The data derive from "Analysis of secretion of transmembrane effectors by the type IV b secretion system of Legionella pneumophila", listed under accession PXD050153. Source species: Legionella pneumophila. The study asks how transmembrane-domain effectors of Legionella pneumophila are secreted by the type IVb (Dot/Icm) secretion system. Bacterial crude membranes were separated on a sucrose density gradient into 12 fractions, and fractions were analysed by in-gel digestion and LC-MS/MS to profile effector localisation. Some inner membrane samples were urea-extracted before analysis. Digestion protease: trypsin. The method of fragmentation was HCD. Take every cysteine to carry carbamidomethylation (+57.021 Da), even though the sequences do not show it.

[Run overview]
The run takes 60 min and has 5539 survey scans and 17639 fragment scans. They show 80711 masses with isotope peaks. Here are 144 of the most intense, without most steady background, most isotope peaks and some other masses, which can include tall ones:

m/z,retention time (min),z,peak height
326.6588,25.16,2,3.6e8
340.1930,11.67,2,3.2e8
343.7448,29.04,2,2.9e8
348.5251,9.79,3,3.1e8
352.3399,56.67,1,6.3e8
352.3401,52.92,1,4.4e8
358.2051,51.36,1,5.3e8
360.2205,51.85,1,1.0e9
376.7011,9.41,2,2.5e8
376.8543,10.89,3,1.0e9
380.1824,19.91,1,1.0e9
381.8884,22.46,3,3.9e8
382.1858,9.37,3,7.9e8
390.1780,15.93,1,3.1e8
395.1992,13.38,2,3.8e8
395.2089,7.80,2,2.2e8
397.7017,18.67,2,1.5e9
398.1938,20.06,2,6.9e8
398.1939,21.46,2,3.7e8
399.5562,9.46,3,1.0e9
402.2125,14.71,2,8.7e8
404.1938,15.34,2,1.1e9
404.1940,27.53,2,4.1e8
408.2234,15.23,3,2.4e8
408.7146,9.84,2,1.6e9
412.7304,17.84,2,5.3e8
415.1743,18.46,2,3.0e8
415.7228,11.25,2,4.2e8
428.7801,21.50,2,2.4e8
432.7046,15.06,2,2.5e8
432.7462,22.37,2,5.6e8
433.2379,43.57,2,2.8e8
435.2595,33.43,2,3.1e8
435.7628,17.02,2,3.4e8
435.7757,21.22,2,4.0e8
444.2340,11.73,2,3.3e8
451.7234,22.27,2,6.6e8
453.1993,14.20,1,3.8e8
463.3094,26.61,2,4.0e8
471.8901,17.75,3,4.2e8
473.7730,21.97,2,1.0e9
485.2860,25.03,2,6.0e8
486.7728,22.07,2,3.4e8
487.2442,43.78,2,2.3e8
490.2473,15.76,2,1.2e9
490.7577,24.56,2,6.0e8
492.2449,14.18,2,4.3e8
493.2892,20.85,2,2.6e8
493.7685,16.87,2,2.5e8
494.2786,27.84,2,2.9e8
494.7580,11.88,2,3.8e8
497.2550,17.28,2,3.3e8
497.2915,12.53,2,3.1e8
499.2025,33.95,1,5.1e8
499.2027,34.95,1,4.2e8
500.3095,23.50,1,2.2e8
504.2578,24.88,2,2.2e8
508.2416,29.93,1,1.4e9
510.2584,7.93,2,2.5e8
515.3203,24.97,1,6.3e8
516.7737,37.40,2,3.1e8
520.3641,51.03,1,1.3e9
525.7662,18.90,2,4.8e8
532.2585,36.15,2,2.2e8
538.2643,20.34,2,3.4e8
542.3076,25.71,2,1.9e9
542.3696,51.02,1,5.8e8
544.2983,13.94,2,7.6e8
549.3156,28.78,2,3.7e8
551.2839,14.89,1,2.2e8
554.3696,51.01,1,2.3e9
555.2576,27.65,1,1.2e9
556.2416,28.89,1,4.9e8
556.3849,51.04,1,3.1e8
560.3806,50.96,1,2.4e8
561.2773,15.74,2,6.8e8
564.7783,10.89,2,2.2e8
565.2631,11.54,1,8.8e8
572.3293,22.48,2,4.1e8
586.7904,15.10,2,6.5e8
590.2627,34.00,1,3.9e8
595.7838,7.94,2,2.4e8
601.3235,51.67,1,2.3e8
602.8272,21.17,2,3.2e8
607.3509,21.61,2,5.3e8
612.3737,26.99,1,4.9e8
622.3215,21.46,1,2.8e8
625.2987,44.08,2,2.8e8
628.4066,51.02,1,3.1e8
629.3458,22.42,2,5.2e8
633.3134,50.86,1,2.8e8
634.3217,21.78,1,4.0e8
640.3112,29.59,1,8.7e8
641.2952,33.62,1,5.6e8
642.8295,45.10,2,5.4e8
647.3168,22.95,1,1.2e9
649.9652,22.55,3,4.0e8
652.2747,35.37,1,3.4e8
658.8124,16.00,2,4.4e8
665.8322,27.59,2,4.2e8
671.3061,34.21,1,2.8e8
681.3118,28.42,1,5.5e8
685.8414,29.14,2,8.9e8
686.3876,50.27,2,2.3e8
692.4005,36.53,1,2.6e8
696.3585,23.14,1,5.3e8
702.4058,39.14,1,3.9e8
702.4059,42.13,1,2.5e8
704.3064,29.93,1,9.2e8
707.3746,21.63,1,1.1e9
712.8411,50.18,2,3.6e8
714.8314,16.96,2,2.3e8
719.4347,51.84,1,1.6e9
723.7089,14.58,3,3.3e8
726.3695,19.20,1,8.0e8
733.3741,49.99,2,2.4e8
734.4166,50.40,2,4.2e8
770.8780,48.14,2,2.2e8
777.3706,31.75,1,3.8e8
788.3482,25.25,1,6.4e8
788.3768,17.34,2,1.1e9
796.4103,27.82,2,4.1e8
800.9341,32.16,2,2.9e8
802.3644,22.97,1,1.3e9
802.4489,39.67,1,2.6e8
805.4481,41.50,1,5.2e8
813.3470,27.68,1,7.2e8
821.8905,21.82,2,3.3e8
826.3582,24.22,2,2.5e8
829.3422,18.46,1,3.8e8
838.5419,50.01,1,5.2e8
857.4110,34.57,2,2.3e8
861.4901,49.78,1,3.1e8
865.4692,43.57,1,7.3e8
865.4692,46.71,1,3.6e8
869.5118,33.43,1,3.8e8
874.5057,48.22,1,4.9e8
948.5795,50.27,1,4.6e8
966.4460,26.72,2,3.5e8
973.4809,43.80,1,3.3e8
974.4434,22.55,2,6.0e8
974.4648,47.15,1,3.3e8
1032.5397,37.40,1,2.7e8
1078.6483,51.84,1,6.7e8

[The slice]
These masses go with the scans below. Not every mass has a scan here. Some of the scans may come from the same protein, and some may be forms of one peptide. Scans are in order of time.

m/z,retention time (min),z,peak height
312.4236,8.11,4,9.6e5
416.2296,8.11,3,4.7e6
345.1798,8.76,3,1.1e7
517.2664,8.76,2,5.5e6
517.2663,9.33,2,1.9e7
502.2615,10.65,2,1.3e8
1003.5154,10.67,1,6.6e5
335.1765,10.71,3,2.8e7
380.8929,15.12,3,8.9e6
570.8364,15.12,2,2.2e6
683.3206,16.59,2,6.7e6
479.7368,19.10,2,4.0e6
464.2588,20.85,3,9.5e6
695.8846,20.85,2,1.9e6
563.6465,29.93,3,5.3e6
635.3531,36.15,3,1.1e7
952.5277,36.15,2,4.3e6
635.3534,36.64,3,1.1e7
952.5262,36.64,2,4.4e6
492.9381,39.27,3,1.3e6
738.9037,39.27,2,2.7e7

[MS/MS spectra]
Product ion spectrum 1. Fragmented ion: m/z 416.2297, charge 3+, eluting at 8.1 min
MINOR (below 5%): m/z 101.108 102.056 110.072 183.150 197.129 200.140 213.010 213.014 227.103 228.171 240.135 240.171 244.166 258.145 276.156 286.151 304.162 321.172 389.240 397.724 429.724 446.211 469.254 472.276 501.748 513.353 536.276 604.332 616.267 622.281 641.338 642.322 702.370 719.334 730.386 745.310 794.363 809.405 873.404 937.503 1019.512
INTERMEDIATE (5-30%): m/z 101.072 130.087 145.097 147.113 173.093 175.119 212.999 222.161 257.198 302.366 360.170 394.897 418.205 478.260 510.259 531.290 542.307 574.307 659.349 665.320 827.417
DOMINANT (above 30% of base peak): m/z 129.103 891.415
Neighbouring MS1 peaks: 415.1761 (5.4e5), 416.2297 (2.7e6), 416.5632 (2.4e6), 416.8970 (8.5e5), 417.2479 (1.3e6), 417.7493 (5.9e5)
ID: VKKPEEM(ox)LEK - 99%
Protein: Phasin family protein (JBJ86_08120, A0AAN5PJ90)
Annotated peaks:
101.108,immonium K
102.056,immonium E
129.103,y1-18
130.087,y1-17
147.113,y1
228.171,b2
258.145,y2-18
276.156,y2
389.240,y3
394.897,precursor-64^3
429.724,b7^2
446.211,y7^2
472.276,y4-64
478.260,y8-64^2
501.748,y8-17^2
510.259,y8^2
536.276,y4
542.307,y9-64^2
574.307,y9^2
616.267,PEEM(ox)L internal
665.320,y5
745.310,PEEM(ox)LE internal
794.363,y6
827.417,y7-64
873.404,y7-18
891.415,y7
1019.512,y8

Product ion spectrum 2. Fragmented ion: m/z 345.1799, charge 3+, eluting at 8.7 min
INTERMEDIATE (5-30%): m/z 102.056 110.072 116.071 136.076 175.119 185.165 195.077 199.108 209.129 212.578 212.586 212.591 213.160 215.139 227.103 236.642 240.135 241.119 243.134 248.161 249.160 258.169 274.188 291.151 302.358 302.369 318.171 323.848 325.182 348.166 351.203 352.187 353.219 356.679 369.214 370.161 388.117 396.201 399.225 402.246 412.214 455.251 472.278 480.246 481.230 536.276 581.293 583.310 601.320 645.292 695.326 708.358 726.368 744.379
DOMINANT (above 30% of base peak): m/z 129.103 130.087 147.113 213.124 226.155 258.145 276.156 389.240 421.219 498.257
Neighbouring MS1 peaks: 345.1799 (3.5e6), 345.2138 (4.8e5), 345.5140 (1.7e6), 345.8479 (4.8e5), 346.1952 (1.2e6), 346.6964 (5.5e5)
Against scan 1, this peptide measures about 213.15 Da lighter. The peaks in common include scan 1's y1, y2, y3 and y4.
ID: KPE(me)EM(ox)LEK - 90%
Protein: Phasin family protein (JBJ86_08120, A0AAN5PJ90)
Annotated peaks:
102.056,immonium E
129.103,y1-18
130.087,y1-17
147.113,y1
209.129,b2-17
215.139,LE-28 internal
226.155,b2
241.119,b4-17^2
243.134,LE internal
258.145,y2-18
276.156,y2
323.848,precursor-64^3
351.203,b3-18
352.187,b3-17
369.214,b3
370.161,PE(me)E internal
389.240,y3
472.278,y4-64
480.246,b4-18
481.230,b4-17
498.257,b4
536.276,y4
581.293,b5-64
601.320,y5-64
645.292,b5
744.379,y6-64

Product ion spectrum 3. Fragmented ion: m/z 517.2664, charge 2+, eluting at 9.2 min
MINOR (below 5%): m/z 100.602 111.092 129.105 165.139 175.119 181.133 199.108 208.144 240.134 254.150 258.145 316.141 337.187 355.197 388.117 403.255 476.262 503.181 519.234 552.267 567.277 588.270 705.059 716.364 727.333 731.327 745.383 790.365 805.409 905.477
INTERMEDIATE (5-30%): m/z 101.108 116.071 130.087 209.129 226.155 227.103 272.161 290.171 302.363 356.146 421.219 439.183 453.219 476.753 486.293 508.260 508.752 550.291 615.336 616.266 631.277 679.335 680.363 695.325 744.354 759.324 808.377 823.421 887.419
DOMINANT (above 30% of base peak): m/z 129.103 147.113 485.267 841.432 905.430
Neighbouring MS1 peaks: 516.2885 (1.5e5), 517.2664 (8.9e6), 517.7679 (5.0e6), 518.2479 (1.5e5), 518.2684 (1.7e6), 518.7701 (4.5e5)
ID: KPEEM(ox)LE(me)K - 90%
Protein: Phasin family protein (JBJ86_08120, A0AAN5PJ90)
Annotated peaks:
101.108,a1
129.103,y1-18
130.087,y1-17
147.113,y1
199.108,PE-28 internal
208.144,b2-18
209.129,b2-17
226.155,b2
227.103,PE internal
272.161,y2-18
290.171,y2
316.141,b5^2
337.187,b3-18
355.197,b3
356.146,PEE internal
403.255,y3
421.219,y7-64^2
453.219,y7^2
485.267,precursor-64^2
486.293,y4-64
503.181,PEEM(ox) internal
508.260,precursor-18^2
508.752,precursor-17^2
550.291,y4
567.277,b5-64
615.336,y5-64
616.266,PEEM(ox)L internal
631.277,b5
679.335,y5
680.363,b6-64
716.364,a6
727.333,b6-17
744.354,b6
759.324,PEEM(ox)LE(me) internal
790.365,y6-18
808.377,y6
823.421,b7-64
841.432,y7-64
887.419,b7
905.430,y7

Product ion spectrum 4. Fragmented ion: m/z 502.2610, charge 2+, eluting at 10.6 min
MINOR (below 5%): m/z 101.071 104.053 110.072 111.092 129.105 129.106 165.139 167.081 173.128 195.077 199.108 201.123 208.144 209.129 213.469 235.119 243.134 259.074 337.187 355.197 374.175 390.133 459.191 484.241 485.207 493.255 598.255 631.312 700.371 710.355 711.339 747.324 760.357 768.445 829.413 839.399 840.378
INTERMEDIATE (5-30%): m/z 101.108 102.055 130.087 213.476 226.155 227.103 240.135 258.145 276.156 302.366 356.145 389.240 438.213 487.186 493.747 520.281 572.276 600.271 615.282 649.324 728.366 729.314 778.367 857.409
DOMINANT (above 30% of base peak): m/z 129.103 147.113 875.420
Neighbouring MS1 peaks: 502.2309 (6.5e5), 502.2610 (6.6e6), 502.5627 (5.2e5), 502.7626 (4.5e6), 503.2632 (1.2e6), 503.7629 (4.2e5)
Compared with scan 2, this peptide measures about 30.01 Da lighter. The peaks in common include that scan's b2, y1, y2 and y3. Moved by the same mass: that scan's b5 to 615.282.
ID: KPEEMLEK - 99%
Protein: Phasin family protein (JBJ86_08120, A0AAN5PJ90)
Annotated peaks:
101.108,a1
102.055,immonium E
104.053,immonium M
129.103,y1-18
130.087,y1-17
147.113,y1
199.108,PE-28 internal
208.144,b2-18
209.129,b2-17
226.155,b2
227.103,PE internal
243.134,LE internal
258.145,y2-18
276.156,y2
337.187,b3-18
355.197,b3
356.145,PEE internal
374.175,EML internal
389.240,y3
390.133,EEM internal
438.213,y7^2
484.241,b4
487.186,PEEM internal
493.255,precursor-18^2
493.747,precursor-17^2
520.281,y4
598.255,b5-17
600.271,PEEML internal
615.282,b5
631.312,y5-18
649.324,y5
700.371,a6
710.355,b6-18
711.339,b6-17
728.366,b6
729.314,PEEMLE internal
760.357,y6-18
778.367,y6
829.413,a7
839.399,b7-18
840.378,b7-17
857.409,b7
875.420,y7

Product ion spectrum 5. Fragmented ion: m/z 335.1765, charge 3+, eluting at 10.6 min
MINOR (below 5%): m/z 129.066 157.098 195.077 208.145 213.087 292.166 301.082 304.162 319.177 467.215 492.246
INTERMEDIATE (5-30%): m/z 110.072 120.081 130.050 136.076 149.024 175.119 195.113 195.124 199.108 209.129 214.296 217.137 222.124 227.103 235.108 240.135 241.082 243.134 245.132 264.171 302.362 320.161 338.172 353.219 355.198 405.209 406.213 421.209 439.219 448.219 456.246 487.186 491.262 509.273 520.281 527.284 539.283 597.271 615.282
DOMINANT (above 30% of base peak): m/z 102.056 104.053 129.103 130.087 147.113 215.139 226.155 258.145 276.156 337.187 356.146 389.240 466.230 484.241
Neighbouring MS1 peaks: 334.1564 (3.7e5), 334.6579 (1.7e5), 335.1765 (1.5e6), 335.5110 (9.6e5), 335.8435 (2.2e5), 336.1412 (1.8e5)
Same neutral mass as scan 4, at another charge and at about the same time. The peaks in common include scan 4's b2, b3, b4, b5, y1, y2, y3 and y4.
ID: KPEEMLEK - 99%
Protein: Phasin family protein (JBJ86_08120, A0AAN5PJ90)
Annotated peaks:
102.056,immonium E
104.053,immonium M
129.103,y1-18
130.087,y1-17
147.113,y1
195.124,y3^2
199.108,PE-28 internal
208.145,b2-18
209.129,b2-17
215.139,LE-28 internal
217.137,ML-28 internal
226.155,b2
227.103,PE internal
243.134,LE internal
245.132,ML internal
258.145,y2-18
276.156,y2
337.187,b3-18
338.172,b3-17
355.198,b3
356.146,PEE internal
389.240,y3
456.246,a4
466.230,b4-18
467.215,b4-17
484.241,b4
487.186,PEEM internal
520.281,y4
597.271,b5-18
615.282,b5

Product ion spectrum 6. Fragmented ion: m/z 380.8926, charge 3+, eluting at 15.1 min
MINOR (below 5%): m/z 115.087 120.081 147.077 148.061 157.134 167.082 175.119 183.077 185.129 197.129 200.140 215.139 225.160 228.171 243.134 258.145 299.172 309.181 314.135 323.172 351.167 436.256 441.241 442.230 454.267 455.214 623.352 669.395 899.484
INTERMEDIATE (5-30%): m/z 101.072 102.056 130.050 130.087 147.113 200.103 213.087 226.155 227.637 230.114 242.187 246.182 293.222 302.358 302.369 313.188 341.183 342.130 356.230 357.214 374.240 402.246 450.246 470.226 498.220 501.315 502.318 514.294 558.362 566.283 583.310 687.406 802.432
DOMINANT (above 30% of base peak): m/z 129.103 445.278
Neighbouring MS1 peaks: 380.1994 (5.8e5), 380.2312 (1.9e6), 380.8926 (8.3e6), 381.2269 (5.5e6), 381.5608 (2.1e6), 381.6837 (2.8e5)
ID: LKPDELAQVK - 99%
Protein: Phasin family protein (JBJ86_08120, A0AAN5PJ90)
Annotated peaks:
101.072,immonium Q
102.056,immonium E
129.103,y1-18
130.087,y1-17
147.113,y1
225.160,b2-17
227.637,b4^2
228.171,y2-18
242.187,b2
246.182,y2
299.172,AQV internal
313.188,LAQ internal
341.183,KPD internal
342.130,PDE internal
356.230,y3-18
357.214,y3-17
374.240,y3
436.256,b4-18
441.241,y8-18^2
442.230,ELAQ internal
445.278,y4
450.246,y8^2
454.267,b4
455.214,PDEL internal
470.226,KPDE internal
514.294,y9^2
558.362,y5
566.283,b5-17
583.310,b5
669.395,y6-18
687.406,y6
802.432,y7
899.484,y8

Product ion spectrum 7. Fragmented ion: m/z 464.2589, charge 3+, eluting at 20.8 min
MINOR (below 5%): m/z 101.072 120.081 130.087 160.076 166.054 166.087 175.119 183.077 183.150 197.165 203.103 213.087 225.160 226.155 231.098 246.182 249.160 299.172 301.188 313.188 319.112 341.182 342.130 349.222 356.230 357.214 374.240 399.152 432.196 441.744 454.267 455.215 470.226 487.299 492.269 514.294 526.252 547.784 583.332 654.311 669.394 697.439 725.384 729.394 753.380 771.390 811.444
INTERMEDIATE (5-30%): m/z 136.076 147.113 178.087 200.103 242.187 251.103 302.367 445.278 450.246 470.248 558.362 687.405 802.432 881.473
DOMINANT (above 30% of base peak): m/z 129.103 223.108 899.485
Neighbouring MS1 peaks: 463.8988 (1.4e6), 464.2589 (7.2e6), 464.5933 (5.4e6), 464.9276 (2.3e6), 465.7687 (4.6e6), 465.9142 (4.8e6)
Compared with scan 6, this peptide measures about 250.10 Da heavier. Recurring here: scan 6's y3, y4, y5, y6, y7, y8, y8^2 and y9^2.
ID: SYLKPDELAQVK - 99%
Protein: Phasin family protein (JBJ86_08120, A0AAN5PJ90)
Annotated peaks:
101.072,immonium Q
129.103,y1-18
130.087,y1-17
136.076,immonium Y
147.113,y1
200.103,AQ internal
213.087,PD internal
223.108,a2
226.155,KP internal
242.187,LK internal
246.182,y2
251.103,b2
299.172,AQV internal
313.188,LAQ internal
341.182,KPD internal
342.130,PDE internal
356.230,y3-18
357.214,y3-17
374.240,y3
445.278,y4
450.246,y8^2
454.267,LKPD internal
455.215,PDEL internal
470.226,KPDE internal
514.294,y9^2
526.252,PDELA internal
558.362,y5
654.311,PDELAQ internal
669.394,y6-18
687.405,y6
802.432,y7
881.473,y8-18
899.485,y8

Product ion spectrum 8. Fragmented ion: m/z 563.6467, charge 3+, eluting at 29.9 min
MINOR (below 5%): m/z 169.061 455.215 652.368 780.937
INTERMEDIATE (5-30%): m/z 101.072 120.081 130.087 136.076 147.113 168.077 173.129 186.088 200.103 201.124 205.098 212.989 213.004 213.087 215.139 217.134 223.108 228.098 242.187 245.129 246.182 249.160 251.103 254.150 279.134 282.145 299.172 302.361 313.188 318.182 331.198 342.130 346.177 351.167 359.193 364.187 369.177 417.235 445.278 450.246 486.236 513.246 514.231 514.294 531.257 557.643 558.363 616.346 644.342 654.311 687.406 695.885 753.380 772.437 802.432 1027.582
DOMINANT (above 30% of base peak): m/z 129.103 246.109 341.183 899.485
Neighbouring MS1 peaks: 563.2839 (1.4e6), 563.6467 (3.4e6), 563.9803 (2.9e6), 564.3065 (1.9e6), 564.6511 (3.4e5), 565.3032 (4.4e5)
Compared with scan 7, this peptide measures about 298.16 Da heavier. The peaks in common include scan 7's y2, y4, y5, y6, y7, y8, y8^2 and y9^2.
ID: QGLSYLKPDELAQVK - 99%
Protein: Phasin family protein (JBJ86_08120, A0AAN5PJ90)
Annotated peaks:
101.072,a1
129.103,y1-18
130.087,y1-17
136.076,immonium Y
147.113,y1
168.077,b2-18
169.061,b2-17
186.088,b2
246.182,y2
282.145,b3-17
299.172,b3
313.188,LAQ internal
341.183,KPD internal
342.130,PDE internal
346.177,LSY-18 internal
364.187,LSY internal
369.177,b4-17
445.278,y4
450.246,y8^2
455.215,PDEL internal
514.294,y9^2
531.257,b5-18
557.643,precursor-18^3
558.363,y5
644.342,b6-18
652.368,y11^2
654.311,PDELAQ internal
687.406,y6
695.885,y12^2
772.437,b7-18
780.937,y14^2
802.432,y7
899.485,y8
1027.582,y9

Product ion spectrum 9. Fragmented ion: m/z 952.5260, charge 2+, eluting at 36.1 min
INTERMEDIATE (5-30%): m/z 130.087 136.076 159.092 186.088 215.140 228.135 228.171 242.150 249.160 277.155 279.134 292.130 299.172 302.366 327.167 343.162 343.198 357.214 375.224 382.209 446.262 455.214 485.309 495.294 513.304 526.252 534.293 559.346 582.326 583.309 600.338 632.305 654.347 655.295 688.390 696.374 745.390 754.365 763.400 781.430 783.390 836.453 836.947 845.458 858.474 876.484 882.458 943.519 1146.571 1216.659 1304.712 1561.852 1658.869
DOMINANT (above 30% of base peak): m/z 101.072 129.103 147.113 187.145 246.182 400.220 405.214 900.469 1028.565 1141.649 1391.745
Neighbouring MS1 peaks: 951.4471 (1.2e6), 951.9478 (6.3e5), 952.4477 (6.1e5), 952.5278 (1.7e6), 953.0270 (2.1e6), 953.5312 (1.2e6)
ID: TLQGLSYLKPDELAQ(deam)VK - 99%
Protein: Phasin family protein (JBJ86_08120, A0AAN5PJ90)
Annotated peaks:
101.072,immonium Q
129.103,y1-18
130.087,y1-17
136.076,immonium Y
147.113,y1
186.088,QG internal
187.145,a2
215.140,b2
228.171,y2-18
242.150,LQ internal
246.182,y2
249.160,YL-28 internal
277.155,YL internal
299.172,LQG internal
343.198,b3
357.214,y3-18
375.224,y3
382.209,b4-18
400.220,b4
446.262,y4
455.214,PDEL internal
485.309,a5
495.294,b5-18
513.304,b5
526.252,PDELA internal
559.346,y5
582.326,b6-18
583.309,b6-17
600.338,b6
655.295,PDELAQ(deam) internal
688.390,y6
696.374,y12^2
745.390,b7-18
763.400,b7
781.430,y14^2
836.453,y15-18^2
836.947,y15-17^2
845.458,y15^2
858.474,b8-18
876.484,b8
882.458,y8-18
900.469,y8
943.519,precursor-18^2
1028.565,y9
1141.649,y10
1216.659,b11
1304.712,y11
1391.745,y12
1561.852,y14
1658.869,b15

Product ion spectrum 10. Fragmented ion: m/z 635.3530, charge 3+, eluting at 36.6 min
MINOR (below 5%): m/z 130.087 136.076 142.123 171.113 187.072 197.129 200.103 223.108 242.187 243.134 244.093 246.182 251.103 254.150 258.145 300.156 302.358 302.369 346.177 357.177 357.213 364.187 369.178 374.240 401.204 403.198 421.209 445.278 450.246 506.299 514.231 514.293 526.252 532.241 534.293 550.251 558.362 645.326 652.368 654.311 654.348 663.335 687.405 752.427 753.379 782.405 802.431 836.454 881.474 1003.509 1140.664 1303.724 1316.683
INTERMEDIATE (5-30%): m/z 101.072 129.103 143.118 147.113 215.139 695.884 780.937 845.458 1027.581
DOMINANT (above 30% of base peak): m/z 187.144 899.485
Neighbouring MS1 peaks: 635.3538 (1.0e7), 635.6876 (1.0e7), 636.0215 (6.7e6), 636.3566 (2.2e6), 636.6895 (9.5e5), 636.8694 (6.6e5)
The same neutral mass as scan 9, at another charge. A modification may sit on another residue here, which would move the fragments between the two sites. Recurring here: that scan's b2, y1, y2 and y15^2.
ID: TLQ(deam)GLSYLKPDELAQVK - 99%
Protein: Phasin family protein (JBJ86_08120, A0AAN5PJ90)
Annotated peaks:
101.072,immonium Q
129.103,y1-18
130.087,y1-17
136.076,immonium Y
143.118,GL-28 internal
147.113,y1
171.113,GL internal
187.072,Q(deam)G internal
187.144,a2
197.129,b2-18
200.103,AQ internal
215.139,b2
223.108,SY-28 internal
242.187,LK internal
243.134,LQ(deam) internal
246.182,y2
251.103,SY internal
258.145,GLS internal
300.156,LQ(deam)G internal
346.177,LSY-18 internal
357.213,y3-17
364.187,LSY internal
374.240,y3
401.204,b4
421.209,GLSY internal
445.278,y4
450.246,y8^2
514.293,b5
526.252,PDELA internal
558.362,y5
652.368,y11^2
654.311,PDELAQ internal
687.405,y6
695.884,y12^2
752.427,y13^2
780.937,y14^2
802.431,y7
836.454,y15-18^2
845.458,y15^2
881.474,y8-18
899.485,y8
1027.581,y9
1140.664,y10
1303.724,y11

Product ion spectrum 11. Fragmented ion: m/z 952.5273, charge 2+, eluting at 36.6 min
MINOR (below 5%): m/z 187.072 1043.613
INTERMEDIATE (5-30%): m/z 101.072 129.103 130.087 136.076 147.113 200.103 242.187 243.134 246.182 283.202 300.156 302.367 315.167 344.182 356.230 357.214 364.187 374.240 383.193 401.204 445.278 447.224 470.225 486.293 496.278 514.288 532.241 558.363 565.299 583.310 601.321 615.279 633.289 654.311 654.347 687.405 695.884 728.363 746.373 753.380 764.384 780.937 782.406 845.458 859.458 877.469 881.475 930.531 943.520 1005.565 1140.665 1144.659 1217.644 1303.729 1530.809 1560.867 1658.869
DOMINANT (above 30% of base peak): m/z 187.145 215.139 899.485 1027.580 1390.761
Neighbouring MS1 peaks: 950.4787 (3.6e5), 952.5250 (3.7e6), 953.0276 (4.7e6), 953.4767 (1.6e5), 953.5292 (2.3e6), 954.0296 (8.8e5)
The same precursor as scan 9. A modification may sit on another residue here, which would move the fragments between the two sites. The peaks in common include scan 9's b2, b15, y1, y2 and y15^2.
ID: TLQ(deam)GLSYLKPDELAQVK - 99%
Protein: Phasin family protein (JBJ86_08120, A0AAN5PJ90)
Annotated peaks:
101.072,immonium Q
129.103,y1-18
130.087,y1-17
136.076,immonium Y
147.113,y1
187.072,Q(deam)G internal
187.145,a2
200.103,AQ internal
215.139,b2
242.187,LK internal
243.134,LQ(deam) internal
246.182,y2
300.156,LQ(deam)G internal
344.182,b3
356.230,y3-18
357.214,y3-17
364.187,LSY internal
374.240,y3
383.193,b4-18
401.204,b4
445.278,y4
470.225,KPDE internal
486.293,a5
496.278,b5-18
514.288,b5
558.363,y5
583.310,b6-18
601.321,b6
654.311,PDELAQ internal
687.405,y6
695.884,y12^2
746.373,b7-18
764.384,b7
780.937,y14^2
845.458,y15^2
859.458,b8-18
877.469,b8
881.475,y8-18
899.485,y8
943.520,precursor-18^2
1005.565,b9
1027.580,y9
1140.665,y10
1217.644,b11
1303.729,y11
1390.761,y12
1530.809,b14
1560.867,y14
1658.869,b15

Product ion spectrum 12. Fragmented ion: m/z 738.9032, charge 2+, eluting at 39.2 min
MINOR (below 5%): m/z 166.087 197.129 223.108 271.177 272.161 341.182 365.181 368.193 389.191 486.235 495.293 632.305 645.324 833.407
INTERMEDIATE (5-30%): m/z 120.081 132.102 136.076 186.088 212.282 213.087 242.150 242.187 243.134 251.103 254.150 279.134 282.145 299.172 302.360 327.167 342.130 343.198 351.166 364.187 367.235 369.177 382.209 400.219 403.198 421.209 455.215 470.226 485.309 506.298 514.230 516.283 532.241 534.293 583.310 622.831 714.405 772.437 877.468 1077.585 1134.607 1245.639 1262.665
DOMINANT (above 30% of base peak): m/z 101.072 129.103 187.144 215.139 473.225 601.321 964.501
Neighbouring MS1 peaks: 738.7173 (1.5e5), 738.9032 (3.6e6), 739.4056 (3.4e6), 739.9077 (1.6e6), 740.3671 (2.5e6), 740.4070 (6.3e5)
Against scan 9, the neutral mass is about 427.25 Da lighter. Recurring here: scan 9's b2, b3 and b4. Shifted by that mass: scan 9's y5 to 132.102 (y1 here), y8 to 473.225 (y4 here), y9 to 601.321 (y5 here), y10 to 714.405 (y6 here), y11 to 877.468 (y7 here).
ID: TLQGLSYLKPDEL - 99%
Protein: Phasin family protein (JBJ86_08120, A0AAN5PJ90)
Annotated peaks:
101.072,immonium Q
132.102,y1
136.076,immonium Y
186.088,QG internal
187.144,a2
197.129,b2-18
213.087,PD internal
215.139,b2
223.108,SY-28 internal
242.150,LQ internal
242.187,LK internal
243.134,y2-18
251.103,SY internal
299.172,LQG internal
341.182,KPD internal
342.130,PDE internal
343.198,b3
364.187,LSY internal
382.209,b4-18
400.219,b4
421.209,GLSY internal
455.215,y4-18
470.226,KPDE internal
473.225,y4
495.293,b5-18
583.310,b6-17
601.321,y5
622.831,y11-18^2
714.405,y6
877.468,y7
964.501,y8
1077.585,y9
1134.607,y10
1245.639,y11-17
1262.665,y11

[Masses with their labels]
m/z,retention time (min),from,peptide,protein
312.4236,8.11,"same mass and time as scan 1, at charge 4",VKKPEEM(ox)LEK,Phasin family protein (A0AAN5PJ90)
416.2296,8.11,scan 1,VKKPEEM(ox)LEK,Phasin family protein (A0AAN5PJ90)
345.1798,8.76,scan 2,KPE(me)EM(ox)LEK,Phasin family protein (A0AAN5PJ90)
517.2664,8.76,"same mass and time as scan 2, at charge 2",KPE(me)EM(ox)LEK,Phasin family protein (A0AAN5PJ90)
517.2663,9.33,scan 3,KPEEM(ox)LE(me)K,Phasin family protein (A0AAN5PJ90)
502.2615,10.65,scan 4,KPEEMLEK,Phasin family protein (A0AAN5PJ90)
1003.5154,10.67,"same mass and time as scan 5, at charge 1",KPEEMLEK,Phasin family protein (A0AAN5PJ90)
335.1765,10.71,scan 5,KPEEMLEK,Phasin family protein (A0AAN5PJ90)
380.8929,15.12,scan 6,LKPDELAQVK,Phasin family protein (A0AAN5PJ90)
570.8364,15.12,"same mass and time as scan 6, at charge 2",LKPDELAQVK,Phasin family protein (A0AAN5PJ90)
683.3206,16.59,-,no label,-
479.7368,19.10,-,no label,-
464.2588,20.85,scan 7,SYLKPDELAQVK,Phasin family protein (A0AAN5PJ90)
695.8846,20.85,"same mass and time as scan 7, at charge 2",SYLKPDELAQVK,Phasin family protein (A0AAN5PJ90)
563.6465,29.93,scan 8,QGLSYLKPDELAQVK,Phasin family protein (A0AAN5PJ90)
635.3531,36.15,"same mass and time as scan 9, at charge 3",TLQGLSYLKPDELAQ(deam)VK,Phasin family protein (A0AAN5PJ90)
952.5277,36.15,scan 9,TLQGLSYLKPDELAQ(deam)VK,Phasin family protein (A0AAN5PJ90)
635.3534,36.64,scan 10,TLQ(deam)GLSYLKPDELAQVK,Phasin family protein (A0AAN5PJ90)
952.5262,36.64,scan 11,TLQ(deam)GLSYLKPDELAQVK,Phasin family protein (A0AAN5PJ90)
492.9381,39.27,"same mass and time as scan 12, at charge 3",TLQGLSYLKPDEL,Phasin family protein (A0AAN5PJ90)
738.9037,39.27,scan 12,TLQGLSYLKPDEL,Phasin family protein (A0AAN5PJ90)

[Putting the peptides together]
- Scans 1, 2, 3, 4, 5, 6, 7, 8, 9, 10, 11 and 12: 7 peptides of Phasin family protein (JBJ86_08120, A0AAN5PJ90). These scans cover residues 51-75 of its 118 residues.